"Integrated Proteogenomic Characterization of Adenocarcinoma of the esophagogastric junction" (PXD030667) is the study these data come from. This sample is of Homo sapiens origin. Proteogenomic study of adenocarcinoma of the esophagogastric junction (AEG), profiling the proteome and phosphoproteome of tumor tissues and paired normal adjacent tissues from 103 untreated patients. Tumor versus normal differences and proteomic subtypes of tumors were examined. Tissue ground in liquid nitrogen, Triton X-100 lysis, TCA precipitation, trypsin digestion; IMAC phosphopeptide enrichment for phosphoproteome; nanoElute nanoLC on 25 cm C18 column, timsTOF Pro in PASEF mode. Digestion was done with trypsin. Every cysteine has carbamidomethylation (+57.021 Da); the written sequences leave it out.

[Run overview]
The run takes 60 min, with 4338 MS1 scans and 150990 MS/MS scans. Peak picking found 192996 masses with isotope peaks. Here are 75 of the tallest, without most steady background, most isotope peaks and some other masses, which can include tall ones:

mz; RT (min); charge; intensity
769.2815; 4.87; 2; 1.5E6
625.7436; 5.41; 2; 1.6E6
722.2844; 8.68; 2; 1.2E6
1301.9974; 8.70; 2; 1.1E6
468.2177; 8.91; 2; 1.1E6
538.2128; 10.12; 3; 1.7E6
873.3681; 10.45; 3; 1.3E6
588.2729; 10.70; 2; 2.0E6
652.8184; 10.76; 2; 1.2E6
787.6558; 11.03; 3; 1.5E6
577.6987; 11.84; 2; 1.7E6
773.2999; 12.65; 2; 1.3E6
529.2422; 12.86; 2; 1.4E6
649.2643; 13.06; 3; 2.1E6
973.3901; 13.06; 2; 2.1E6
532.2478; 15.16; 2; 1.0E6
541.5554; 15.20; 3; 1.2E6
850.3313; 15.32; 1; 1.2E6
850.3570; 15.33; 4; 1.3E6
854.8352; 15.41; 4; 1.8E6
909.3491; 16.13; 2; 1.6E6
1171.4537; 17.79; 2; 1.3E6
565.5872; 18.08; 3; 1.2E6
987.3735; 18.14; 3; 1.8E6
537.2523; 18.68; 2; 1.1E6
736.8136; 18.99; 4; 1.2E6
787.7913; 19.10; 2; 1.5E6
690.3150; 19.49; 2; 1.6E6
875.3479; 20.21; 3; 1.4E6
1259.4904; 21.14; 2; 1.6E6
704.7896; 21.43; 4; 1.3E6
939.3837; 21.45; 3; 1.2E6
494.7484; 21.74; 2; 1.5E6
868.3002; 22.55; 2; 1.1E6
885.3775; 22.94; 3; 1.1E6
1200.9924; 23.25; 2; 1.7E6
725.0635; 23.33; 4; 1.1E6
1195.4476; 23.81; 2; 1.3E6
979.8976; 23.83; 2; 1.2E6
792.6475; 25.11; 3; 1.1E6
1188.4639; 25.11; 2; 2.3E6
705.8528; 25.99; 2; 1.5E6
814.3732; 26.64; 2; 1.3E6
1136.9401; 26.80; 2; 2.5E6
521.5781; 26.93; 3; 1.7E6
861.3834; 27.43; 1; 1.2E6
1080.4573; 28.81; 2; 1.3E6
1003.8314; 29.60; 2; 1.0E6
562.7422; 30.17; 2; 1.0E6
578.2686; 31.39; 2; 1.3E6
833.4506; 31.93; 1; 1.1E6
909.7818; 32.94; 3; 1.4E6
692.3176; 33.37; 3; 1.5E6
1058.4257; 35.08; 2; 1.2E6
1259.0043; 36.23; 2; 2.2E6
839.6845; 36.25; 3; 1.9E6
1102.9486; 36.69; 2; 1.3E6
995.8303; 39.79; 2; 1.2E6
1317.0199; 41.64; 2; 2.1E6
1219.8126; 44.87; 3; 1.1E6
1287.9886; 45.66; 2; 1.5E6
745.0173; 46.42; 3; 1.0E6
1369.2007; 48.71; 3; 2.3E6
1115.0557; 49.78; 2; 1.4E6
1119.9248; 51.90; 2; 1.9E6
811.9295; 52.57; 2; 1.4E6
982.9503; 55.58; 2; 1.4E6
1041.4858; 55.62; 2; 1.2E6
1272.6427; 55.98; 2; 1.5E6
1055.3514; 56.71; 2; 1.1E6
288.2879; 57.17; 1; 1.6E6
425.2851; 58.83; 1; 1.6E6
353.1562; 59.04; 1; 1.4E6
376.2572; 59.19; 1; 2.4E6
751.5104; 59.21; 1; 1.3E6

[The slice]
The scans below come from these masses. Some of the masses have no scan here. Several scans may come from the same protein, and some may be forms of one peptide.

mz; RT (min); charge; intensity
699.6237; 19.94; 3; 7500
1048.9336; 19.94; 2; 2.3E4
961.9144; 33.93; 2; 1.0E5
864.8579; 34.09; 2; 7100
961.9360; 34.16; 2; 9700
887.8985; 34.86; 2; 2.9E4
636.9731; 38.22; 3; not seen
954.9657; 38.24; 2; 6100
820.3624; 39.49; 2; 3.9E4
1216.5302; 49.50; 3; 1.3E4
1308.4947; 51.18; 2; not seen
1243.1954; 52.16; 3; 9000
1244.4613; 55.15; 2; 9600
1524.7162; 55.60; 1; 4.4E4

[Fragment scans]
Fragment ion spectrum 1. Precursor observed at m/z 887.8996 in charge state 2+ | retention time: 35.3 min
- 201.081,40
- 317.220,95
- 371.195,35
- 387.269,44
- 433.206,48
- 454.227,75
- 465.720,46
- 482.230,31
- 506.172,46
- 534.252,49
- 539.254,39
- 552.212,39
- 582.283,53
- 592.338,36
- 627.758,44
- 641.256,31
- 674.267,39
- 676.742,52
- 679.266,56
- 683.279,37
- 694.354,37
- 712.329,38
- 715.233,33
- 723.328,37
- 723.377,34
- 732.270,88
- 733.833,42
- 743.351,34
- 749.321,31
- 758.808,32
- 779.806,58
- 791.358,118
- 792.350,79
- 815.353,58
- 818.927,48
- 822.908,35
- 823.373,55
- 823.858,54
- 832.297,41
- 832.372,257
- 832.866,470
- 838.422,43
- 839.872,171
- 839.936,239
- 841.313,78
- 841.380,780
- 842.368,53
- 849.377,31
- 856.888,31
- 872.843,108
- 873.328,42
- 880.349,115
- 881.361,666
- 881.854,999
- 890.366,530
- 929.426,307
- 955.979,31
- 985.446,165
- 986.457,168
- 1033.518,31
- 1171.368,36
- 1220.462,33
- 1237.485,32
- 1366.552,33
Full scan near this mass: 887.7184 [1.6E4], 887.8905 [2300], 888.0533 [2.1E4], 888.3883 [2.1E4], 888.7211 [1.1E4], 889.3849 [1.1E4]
Assignment: not identified

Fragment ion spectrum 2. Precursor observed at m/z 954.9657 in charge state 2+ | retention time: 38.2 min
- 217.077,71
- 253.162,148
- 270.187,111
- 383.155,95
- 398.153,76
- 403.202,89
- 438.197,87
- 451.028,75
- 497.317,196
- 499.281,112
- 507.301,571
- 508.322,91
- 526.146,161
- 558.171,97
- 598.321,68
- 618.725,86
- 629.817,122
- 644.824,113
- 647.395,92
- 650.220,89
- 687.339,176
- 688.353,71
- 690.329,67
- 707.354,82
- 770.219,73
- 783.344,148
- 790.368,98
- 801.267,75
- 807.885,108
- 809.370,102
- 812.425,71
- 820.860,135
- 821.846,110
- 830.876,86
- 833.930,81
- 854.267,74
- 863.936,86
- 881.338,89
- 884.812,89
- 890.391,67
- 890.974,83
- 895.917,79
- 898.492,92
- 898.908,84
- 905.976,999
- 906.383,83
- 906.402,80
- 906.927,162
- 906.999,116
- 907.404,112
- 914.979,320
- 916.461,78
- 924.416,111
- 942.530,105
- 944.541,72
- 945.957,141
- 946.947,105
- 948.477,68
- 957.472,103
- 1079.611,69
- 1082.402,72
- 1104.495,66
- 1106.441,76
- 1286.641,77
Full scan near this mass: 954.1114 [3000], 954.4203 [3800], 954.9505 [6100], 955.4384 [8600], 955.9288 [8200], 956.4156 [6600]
Assignment: IRPAS[+79.9663]PATETVPAFSER
Chance of being right: 55%
Close rivals: IRPASPATETVPAFS[+79.9663]ER - 5%
Positional isomers that this scan does not fully resolve.
Annotated peaks, taking the likeliest candidate:
270.187,b2
1104.495,b10
688.353,y6-H2O
1286.641,y12-H2O
687.339,y13-H3PO4(2+)
253.162,b2-NH3
507.301,b5-H3PO4
905.976,precursor-H3PO4(2+)
945.957,precursor-H2O(2+)

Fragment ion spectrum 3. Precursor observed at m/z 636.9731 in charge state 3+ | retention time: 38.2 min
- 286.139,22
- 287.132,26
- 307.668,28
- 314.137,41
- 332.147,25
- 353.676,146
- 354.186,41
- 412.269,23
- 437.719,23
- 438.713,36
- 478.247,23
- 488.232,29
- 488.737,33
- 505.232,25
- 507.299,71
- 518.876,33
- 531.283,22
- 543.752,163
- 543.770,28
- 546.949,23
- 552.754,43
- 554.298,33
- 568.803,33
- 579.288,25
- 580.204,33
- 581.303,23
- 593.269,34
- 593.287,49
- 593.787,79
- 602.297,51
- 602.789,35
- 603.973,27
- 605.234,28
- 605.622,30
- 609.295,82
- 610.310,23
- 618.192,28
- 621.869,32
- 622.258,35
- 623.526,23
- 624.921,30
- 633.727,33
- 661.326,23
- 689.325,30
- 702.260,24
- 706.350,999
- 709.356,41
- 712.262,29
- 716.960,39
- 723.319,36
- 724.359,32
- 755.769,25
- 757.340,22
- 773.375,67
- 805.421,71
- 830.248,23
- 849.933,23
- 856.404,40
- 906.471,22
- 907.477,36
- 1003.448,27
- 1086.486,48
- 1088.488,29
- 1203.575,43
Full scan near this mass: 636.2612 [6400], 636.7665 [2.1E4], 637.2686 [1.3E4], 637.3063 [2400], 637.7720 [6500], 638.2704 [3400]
Assignment: IRPAS[+79.9663]PATETVPAFSER
Chance of being right: 90%
Close rivals: nothing close
Annotated peaks:
609.295,y5
706.350,y6
353.676,y6(2+)
805.421,y7
906.471,y8
773.375,b7
437.719,b8(2+)
1003.448,b9
552.754,b10(2+)
1203.575,b11
602.297,b11(2+)
287.132,y2-NH3
689.325,y6-NH3
507.299,b5-H3PO4
856.404,b8-H2O
1086.486,b10-H2O
543.752,b10-H2O(2+)
593.287,b11-H2O(2+)
593.787,b11-NH3(2+)
314.137,int TET-H2O
332.147,int TET
605.234,int PAS[+79.9663]PAT

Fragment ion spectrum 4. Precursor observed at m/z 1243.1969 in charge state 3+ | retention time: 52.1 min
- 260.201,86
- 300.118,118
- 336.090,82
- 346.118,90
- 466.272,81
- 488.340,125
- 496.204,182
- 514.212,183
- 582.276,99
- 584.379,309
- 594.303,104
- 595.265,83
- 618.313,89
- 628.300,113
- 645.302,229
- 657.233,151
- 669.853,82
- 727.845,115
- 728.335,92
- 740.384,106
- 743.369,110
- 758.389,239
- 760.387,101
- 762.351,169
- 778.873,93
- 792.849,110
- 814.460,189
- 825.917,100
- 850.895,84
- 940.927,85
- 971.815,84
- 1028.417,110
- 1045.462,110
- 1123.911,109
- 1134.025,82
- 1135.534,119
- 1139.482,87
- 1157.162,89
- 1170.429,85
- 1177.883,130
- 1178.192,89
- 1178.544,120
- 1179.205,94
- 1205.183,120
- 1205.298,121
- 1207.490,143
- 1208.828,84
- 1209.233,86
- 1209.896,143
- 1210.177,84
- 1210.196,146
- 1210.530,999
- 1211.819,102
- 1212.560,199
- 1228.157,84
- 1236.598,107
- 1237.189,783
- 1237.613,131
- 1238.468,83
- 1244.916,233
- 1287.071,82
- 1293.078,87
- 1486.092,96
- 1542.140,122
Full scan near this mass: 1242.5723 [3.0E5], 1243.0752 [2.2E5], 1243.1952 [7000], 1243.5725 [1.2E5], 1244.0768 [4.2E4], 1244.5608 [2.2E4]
Assignment: EDVSTLIGDDLAS[+79.9663]CKDETDESS[+79.9663]KEETEPQVLK
Chance of being right: 25%
Close rivals: EDVSTLIGDDLAS[+79.9663]CKDETDES[+79.9663]SKEETEPQVLK - 25%; EDVSTLIGDDLASCKDET[+79.9663]DESS[+79.9663]KEETEPQVLK - 15%; EDVSTLIGDDLASCKDET[+79.9663]DES[+79.9663]SKEETEPQVLK - 15%
Positional isomers that this scan does not fully resolve.
Annotated peaks, taking the likeliest candidate:
260.201,y2
584.379,y5
814.460,y7
727.845,y12(2+)
1542.140,y26(2+)
645.302,b6
758.389,b7
1045.462,b10
743.369,y13-H3PO4(2+)
1293.078,y22-H3PO4(2+)
514.212,b5-H2O
740.384,b7-H2O
1210.530,precursor-H3PO4(3+)
1237.189,precursor-H2O(3+)

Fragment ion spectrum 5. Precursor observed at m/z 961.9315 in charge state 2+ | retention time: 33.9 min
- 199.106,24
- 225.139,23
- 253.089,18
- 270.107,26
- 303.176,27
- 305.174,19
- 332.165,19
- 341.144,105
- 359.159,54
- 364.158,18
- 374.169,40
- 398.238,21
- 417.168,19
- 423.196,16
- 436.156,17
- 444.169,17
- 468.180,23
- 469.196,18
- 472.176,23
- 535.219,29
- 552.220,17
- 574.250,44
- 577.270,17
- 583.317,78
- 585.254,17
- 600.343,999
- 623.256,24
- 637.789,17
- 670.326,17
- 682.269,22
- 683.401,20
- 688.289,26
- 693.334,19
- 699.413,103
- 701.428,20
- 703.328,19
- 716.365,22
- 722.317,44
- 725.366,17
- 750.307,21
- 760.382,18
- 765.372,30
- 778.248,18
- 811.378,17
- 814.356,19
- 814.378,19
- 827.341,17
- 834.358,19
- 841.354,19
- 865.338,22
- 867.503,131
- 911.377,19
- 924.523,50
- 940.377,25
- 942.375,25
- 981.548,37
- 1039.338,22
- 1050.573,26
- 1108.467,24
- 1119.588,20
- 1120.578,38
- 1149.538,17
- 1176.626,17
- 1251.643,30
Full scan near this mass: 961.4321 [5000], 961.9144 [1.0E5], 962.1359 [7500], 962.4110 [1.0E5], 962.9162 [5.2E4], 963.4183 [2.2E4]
Assignment: [+42.0106]-ASSAQSGGSS[+79.9663]GGPAVPTVQR
Chance of being right: 70%
Close rivals: [+42.0106]-ASSAQSGGS[+79.9663]SGGPAVPTVQR - 30%
Positional isomers that this scan does not fully resolve.
Annotated peaks, taking the likeliest candidate:
303.176,y2
600.343,y5
699.413,y6
867.503,y8
924.523,y9
981.548,y10
359.159,b4
574.250,b6
688.289,b8
583.317,y5-NH3
1050.573,y11-H3PO4
1251.643,y14-H3PO4
270.107,b3-H2O
341.144,b4-H2O
1039.338,b12-NH3
199.106,int PT
374.169,int SSAQ

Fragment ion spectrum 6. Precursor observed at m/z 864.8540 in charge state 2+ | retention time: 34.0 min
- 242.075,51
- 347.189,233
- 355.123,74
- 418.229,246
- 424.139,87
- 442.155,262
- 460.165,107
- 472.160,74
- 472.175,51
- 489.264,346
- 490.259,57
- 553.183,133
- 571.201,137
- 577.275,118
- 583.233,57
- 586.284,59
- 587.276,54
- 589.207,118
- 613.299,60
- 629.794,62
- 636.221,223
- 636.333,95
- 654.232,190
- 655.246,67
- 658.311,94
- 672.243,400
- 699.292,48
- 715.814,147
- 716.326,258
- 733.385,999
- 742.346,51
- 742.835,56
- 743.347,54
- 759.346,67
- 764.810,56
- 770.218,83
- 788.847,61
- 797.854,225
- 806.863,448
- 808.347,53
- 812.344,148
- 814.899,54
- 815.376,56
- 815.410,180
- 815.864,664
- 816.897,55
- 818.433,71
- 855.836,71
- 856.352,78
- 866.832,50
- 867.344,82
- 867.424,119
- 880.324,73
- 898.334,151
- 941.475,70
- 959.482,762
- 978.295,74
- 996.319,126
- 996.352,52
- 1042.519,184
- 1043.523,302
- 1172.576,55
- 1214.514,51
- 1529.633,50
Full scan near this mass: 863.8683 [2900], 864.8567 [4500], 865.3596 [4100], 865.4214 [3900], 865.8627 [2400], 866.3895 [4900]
Assignment: EADGSET[+79.9663]PEPFAAEAK
Chance of being right: 99%
Close rivals: nothing close
Annotated peaks:
347.189,y3
418.229,y4
489.264,y5
636.333,y6
733.385,y7
959.482,y9
764.810,y14(2+)
460.165,b5
589.207,b6
770.218,b7
996.319,b9
941.475,y9-H2O
1042.519,y10-H3PO4
586.284,y11-H3PO4(2+)
629.794,y12-H3PO4(2+)
658.311,y13-H3PO4(2+)
355.123,b4-H2O
442.155,b5-H2O
571.201,b6-H2O
672.243,b7-H3PO4
898.334,b9-H3PO4
978.295,b9-H2O
815.864,precursor-H3PO4(2+)
587.276,int PFAAEA
613.299,int PEPFAA

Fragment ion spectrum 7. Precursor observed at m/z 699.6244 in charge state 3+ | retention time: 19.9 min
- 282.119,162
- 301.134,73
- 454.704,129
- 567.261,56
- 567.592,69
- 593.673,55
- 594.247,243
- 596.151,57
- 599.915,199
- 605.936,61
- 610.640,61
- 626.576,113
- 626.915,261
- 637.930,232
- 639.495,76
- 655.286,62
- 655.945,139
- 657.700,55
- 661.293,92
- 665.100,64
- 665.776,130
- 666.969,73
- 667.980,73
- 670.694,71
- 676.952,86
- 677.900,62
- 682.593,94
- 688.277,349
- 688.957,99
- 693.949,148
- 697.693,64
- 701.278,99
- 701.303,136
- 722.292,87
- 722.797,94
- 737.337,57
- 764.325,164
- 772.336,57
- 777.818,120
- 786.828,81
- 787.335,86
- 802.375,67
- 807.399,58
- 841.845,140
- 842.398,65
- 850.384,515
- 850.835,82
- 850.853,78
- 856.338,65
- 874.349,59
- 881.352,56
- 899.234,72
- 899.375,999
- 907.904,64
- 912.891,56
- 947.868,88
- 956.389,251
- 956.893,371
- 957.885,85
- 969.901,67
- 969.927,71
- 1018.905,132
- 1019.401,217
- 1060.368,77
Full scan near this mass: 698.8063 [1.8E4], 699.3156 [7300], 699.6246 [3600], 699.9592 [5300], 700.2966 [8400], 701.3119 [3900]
Assignment: ANNPEQNRLS[+79.9663]ECEEQAK
Chance of being right: 90%
Close rivals: nothing close
Annotated peaks:
764.325,y6
1060.368,y8
722.292,y11(2+)
850.853,y13(2+)
899.375,y14(2+)
956.389,y15(2+)
637.930,y15(3+)
737.337,y12-H3PO4(2+)
777.818,y12-NH3(2+)
841.845,y13-H2O(2+)
850.384,y14-H3PO4(2+)
947.868,y15-NH3(2+)
282.119,b3-H2O
594.247,b10-NH3(2+)
666.969,precursor-H3PO4(3+)
693.949,precursor-NH3(3+)
722.797,y11(2+) isotope
956.893,y15(2+) isotope

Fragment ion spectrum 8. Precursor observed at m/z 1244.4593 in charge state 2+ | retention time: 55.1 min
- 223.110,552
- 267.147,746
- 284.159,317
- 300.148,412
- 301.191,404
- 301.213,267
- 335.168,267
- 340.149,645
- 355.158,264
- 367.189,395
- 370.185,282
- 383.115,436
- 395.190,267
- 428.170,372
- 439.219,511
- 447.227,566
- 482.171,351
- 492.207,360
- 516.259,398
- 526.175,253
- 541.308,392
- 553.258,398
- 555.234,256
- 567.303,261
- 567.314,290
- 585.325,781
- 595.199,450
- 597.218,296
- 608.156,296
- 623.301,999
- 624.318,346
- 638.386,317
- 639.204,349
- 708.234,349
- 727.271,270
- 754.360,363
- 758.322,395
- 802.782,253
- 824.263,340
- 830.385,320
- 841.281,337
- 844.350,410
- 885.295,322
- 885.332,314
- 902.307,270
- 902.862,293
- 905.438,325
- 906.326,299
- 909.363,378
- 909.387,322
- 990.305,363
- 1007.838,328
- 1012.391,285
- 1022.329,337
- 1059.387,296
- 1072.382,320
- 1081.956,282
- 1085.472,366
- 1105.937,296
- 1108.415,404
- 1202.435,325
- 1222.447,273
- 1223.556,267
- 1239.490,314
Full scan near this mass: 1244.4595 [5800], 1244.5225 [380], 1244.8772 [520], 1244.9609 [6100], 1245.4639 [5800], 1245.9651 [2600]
Assignment: SVIEGVDEDS[+79.9663]DIS[+79.9663]DDEPSVYSA
Chance of being right: 55%
Close rivals: nothing close
Annotated peaks:
340.149,y3
439.219,y4
623.301,y6
585.325,b6
567.314,b6-H2O

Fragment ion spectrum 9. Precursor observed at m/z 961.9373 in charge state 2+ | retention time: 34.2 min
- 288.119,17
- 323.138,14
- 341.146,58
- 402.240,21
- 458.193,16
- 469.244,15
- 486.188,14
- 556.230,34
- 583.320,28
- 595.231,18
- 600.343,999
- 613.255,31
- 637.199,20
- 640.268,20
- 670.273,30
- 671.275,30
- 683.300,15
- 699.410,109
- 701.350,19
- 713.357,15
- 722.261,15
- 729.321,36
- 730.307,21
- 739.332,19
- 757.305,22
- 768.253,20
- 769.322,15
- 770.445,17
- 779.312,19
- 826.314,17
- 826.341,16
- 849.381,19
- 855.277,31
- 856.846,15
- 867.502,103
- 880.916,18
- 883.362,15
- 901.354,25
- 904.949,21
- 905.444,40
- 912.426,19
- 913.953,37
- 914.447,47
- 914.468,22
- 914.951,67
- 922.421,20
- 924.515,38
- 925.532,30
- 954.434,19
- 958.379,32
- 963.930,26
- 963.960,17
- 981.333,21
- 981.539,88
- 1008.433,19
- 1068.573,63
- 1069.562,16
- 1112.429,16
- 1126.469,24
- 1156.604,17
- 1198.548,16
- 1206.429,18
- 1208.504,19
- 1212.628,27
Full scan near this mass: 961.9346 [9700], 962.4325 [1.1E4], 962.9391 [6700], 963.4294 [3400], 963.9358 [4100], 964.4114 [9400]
Assignment: [+42.0106]-ASSAQS[+79.9663]GGSSGGPAVPTVQR
Chance of being right: 90%
Close rivals: [+42.0106]-ASS[+79.9663]AQSGGSSGGPAVPTVQR - 5%
Positional isomers that this scan does not fully resolve.
Annotated peaks, taking the likeliest candidate:
402.240,y3
600.343,y5
699.410,y6
770.445,y7
867.502,y8
924.515,y9
981.539,y10
1068.573,y11
1212.628,y13
288.119,b3
768.253,b8
855.277,b9
583.320,y5-NH3
341.146,b4-H2O
556.230,b6-H3PO4
613.255,b7-H3PO4
670.273,b8-H3PO4
757.305,b9-H3PO4
901.354,b11-H3PO4
981.333,b11-H2O
958.379,b12-H3PO4
1126.469,b14-H3PO4
1206.429,b14-H2O

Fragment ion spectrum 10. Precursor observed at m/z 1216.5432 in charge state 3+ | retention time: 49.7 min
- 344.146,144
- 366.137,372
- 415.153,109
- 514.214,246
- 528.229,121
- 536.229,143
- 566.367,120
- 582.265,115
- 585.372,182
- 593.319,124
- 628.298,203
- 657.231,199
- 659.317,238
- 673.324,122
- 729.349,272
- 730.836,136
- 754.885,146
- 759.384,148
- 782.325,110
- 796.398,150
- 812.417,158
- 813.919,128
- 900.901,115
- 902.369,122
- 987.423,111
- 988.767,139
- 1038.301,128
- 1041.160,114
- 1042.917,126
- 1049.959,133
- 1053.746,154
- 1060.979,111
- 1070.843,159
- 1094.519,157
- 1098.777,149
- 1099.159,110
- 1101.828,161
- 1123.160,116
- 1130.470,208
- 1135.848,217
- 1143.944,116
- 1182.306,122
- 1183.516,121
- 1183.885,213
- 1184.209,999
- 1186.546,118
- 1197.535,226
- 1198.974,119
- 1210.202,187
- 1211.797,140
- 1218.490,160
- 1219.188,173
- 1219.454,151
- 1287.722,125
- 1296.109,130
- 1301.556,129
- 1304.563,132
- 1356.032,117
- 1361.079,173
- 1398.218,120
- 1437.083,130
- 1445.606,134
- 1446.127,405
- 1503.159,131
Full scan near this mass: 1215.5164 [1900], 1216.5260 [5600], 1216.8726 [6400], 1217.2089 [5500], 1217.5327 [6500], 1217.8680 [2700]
Assignment: EDVSTLIGDDLASCKDETDESSKEET[+79.9663]EPQVLK
Chance of being right: 20%
Close rivals: EDVSTLIGDDLASCKDETDESS[+79.9663]KEETEPQVLK - 20%; EDVSTLIGDDLASCKDETDES[+79.9663]SKEETEPQVLK - 10%; EDVSTLIGDDLAS[+79.9663]CKDETDESSKEETEPQVLK - 5%
Positional isomers that this scan does not fully resolve.
Annotated peaks, taking the likeliest candidate:
1445.606,y25(2+)
344.146,b3
1437.083,y25-NH3(2+)
514.214,b5-H2O
1304.563,b24-NH3(2+)
1183.885,precursor-H3PO4(3+)

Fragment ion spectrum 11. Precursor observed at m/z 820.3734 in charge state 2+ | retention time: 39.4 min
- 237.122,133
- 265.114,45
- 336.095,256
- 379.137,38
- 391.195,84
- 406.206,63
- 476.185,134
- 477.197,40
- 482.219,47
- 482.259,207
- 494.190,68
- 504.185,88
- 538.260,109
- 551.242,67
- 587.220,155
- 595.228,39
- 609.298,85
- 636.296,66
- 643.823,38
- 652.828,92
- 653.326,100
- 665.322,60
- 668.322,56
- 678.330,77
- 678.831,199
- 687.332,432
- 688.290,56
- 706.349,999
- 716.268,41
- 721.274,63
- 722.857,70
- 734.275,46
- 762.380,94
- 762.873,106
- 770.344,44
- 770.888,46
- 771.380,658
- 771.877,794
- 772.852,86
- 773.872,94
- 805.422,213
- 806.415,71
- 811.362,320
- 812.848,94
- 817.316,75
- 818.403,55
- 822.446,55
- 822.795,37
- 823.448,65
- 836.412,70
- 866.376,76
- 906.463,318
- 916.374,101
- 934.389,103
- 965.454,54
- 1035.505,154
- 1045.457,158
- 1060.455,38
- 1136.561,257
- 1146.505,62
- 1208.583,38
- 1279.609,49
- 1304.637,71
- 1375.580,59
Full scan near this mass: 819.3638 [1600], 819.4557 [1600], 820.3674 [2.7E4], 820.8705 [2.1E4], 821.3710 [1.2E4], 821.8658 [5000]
Relative to scan 3, the neutral mass is about 269.17 Da lighter. Shared peaks include scan 3's y5, y6, y7 and y8. Moved by the same mass: scan 3's b9 to 734.275 (b7 here), b11 to 934.389 (b9 here).
Assignment: PAS[+79.9663]PATETVPAFSER
Chance of being right: 99%
Close rivals: nothing close
Annotated peaks:
391.195,y3
538.260,y4
609.298,y5
706.349,y6
805.422,y7
906.463,y8
1035.505,y9
1136.561,y10
1304.637,y12
652.828,y12(2+)
336.095,b3
504.185,b5
734.275,b7
934.389,b9
643.823,y12-H2O(2+)
687.332,y13-H3PO4(2+)
722.857,y14-H3PO4(2+)
406.206,b5-H3PO4
587.220,b6-H2O
636.296,b7-H3PO4
716.268,b7-H2O
817.316,b8-H2O
836.412,b9-H3PO4
916.374,b9-H2O
771.380,precursor-H3PO4(2+)
811.362,precursor-H2O(2+)
653.326,y12(2+) isotope
771.877,precursor-H3PO4(2+) isotope

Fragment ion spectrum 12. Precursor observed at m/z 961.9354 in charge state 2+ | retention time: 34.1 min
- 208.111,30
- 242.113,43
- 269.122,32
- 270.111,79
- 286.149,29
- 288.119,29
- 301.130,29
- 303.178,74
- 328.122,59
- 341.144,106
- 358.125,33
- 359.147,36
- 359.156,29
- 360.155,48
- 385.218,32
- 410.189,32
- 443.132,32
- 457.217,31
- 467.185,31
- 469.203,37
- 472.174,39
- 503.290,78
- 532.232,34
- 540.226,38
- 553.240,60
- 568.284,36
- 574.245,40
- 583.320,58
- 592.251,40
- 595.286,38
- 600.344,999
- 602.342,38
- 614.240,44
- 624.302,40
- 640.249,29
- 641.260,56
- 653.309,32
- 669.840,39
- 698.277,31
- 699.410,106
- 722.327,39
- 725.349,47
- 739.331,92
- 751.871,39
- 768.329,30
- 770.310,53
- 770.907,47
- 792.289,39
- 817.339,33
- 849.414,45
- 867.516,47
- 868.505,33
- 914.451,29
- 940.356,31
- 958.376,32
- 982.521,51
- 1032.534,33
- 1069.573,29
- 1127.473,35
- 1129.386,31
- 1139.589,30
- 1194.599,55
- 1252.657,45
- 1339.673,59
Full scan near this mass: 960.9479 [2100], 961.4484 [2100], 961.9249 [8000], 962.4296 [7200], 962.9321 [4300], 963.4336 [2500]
Same precursor as scan 9 and at about the same time. A modification may sit on another residue here, which would move the fragments between the two sites. Shared peaks include that scan's b3, y5, y6 and y8.
Assignment: [+42.0106]-ASSAQSGGSS[+79.9663]GGPAVPTVQR
Chance of being right: 60%
Close rivals: [+42.0106]-ASSAQSGGS[+79.9663]SGGPAVPTVQR - 40%
Positional isomers that this scan does not fully resolve.
Annotated peaks, taking the likeliest candidate:
303.178,y2
503.290,y4
600.344,y5
699.410,y6
867.516,y8
288.119,b3
359.156,b4
574.245,b6
286.149,y2-NH3
385.218,y3-NH3
583.320,y5-NH3
1194.599,y13-H3PO4
669.840,y15-H3PO4(2+)
270.111,b3-H2O
341.144,b4-H2O
469.203,b5-H2O
614.240,b7-NH3
958.376,b12-H3PO4

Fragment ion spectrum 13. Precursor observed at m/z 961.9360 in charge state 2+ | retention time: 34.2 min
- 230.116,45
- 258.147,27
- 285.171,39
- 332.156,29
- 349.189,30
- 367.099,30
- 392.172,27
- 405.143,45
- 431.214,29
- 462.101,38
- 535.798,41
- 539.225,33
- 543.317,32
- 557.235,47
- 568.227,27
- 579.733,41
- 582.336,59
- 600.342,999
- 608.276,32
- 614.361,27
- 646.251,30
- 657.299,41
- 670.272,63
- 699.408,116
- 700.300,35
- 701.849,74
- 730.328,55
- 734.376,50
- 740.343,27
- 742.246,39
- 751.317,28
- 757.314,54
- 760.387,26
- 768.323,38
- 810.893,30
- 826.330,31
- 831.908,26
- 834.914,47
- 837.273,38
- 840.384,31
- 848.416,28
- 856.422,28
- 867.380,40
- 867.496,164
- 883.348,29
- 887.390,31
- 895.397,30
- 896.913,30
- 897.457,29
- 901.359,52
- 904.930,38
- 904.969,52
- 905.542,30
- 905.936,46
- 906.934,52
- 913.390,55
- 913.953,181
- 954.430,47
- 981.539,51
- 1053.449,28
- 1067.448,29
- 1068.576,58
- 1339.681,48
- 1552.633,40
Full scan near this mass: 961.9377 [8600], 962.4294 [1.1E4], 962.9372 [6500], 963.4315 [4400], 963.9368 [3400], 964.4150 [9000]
Same precursor as scan 9 and at about the same time. The peaks in common include that scan's y5, y6, y8, y10 and y11.
Assignment: [+42.0106]-ASSAQS[+79.9663]GGSSGGPAVPTVQR
Chance of being right: 75%
Close rivals: [+42.0106]-ASSAQSGGS[+79.9663]SGGPAVPTVQR - 10%
Positional isomers that this scan does not fully resolve.
Annotated peaks, taking the likeliest candidate:
600.342,y5
699.408,y6
867.496,y8
981.539,y10
1068.576,y11
582.336,y5-H2O
856.422,y19-H3PO4(2+)
670.272,b8-H3PO4
837.273,b9-H2O
901.359,b11-H3PO4
367.099,int AQS[+79.9663]

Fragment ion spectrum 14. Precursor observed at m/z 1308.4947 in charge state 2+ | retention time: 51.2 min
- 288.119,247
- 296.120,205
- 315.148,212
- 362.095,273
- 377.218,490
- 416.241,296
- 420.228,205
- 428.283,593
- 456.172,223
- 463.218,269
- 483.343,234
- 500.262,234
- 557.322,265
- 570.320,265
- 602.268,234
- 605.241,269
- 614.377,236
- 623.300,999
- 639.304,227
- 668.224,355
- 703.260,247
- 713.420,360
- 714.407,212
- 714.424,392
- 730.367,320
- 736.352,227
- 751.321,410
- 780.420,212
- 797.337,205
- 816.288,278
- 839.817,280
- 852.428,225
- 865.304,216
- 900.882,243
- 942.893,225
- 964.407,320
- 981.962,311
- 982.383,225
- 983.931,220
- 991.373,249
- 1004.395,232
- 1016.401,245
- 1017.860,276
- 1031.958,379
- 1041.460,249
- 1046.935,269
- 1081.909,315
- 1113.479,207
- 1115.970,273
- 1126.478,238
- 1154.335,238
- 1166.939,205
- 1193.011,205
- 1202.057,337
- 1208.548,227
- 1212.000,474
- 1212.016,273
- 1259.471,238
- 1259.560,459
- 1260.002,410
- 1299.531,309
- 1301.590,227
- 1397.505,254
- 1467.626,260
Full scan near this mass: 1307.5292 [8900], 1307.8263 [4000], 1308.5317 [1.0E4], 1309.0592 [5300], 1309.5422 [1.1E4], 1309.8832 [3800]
Assignment: KSVIEGVDEDS[+79.9663]DIS[+79.9663]DDEPSVYSA
Chance of being right: 85%
Close rivals: nothing close
Annotated peaks:
623.300,y6
982.383,y9
428.283,b4
557.322,b5
713.420,b7
1467.626,b13
964.407,y9-H2O
1299.531,precursor-H2O(2+)

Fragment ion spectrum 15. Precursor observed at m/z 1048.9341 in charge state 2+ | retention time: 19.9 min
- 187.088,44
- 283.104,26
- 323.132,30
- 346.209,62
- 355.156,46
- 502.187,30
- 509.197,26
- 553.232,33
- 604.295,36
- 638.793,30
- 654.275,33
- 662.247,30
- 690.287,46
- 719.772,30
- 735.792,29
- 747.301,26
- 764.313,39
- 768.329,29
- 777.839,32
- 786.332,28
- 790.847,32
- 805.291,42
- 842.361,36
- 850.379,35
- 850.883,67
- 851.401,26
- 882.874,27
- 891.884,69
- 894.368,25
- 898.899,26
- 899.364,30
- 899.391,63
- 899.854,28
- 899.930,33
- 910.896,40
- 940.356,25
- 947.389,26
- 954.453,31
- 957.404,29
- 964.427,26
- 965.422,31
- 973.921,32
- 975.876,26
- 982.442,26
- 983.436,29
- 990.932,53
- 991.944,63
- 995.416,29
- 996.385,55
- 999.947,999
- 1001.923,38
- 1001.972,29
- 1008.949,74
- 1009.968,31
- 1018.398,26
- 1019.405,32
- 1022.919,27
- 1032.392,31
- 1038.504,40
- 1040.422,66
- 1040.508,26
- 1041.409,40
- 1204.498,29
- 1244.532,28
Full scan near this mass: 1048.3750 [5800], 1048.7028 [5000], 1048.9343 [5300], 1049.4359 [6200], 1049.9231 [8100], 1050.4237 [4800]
Assignment: ANNPEQNRLS[+79.9663]ECEEQAK
Chance of being right: 99%
Close rivals: nothing close
Annotated peaks:
346.209,y3
604.295,y5
764.313,y6
786.332,y12(2+)
899.364,y14(2+)
654.275,b6
768.329,b7
1204.498,b10
747.301,b12(2+)
940.356,b15(2+)
975.876,b16(2+)
850.379,y14-H3PO4(2+)
947.389,y15-H2O(2+)
964.427,y16-H3PO4(2+)
283.104,b3-NH3
509.197,b5-NH3
999.947,precursor-H3PO4(2+)
1040.422,precursor-NH3(2+)
355.156,int PEQ
850.883,y14-H3PO4(2+) isotope

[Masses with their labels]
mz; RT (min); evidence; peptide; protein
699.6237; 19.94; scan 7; ANNPEQNRLS[+79.9663]ECEEQAK; SND1
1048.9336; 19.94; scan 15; ANNPEQNRLS[+79.9663]ECEEQAK; SND1
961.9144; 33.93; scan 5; [+42.0106]-ASSAQSGGSS[+79.9663]GGPAVPTVQR (site uncertain); SND1
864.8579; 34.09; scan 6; EADGSET[+79.9663]PEPFAAEAK; SND1
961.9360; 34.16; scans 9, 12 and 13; [+42.0106]-ASSAQS[+79.9663]GGSSGGPAVPTVQR (site uncertain); SND1
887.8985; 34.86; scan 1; unassigned; -
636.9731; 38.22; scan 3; IRPAS[+79.9663]PATETVPAFSER; SND1
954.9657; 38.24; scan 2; IRPAS[+79.9663]PATETVPAFSER (uncertain); SND1, if the peptide is right
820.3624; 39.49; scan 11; PAS[+79.9663]PATETVPAFSER; SND1
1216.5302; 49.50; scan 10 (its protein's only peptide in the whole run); EDVSTLIGDDLASCKDETDESSKEET[+79.9663]EPQVLK (only a guess); THUMPD3, if the peptide is right (rests on one peptide)
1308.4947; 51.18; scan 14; KSVIEGVDEDS[+79.9663]DIS[+79.9663]DDEPSVYSA; LMBRD1
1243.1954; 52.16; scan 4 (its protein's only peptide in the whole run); EDVSTLIGDDLAS[+79.9663]CKDETDESS[+79.9663]KEETEPQVLK (only a guess); THUMPD3, if the peptide is right (rests on one peptide)
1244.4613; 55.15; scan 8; SVIEGVDEDS[+79.9663]DIS[+79.9663]DDEPSVYSA (uncertain); LMBRD1, if the peptide is right
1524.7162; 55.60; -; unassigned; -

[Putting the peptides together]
- Scans 3, 5, 6, 7, 9, 11, 12, 13 and 15: 5 peptides of Staphylococcal nuclease domain-containing protein 1 (SND1, Q7KZF4). These scans cover residues 2-21, 141-157, 234-249 and 422-438 of its 910 residues. Scan 2 may belong here too.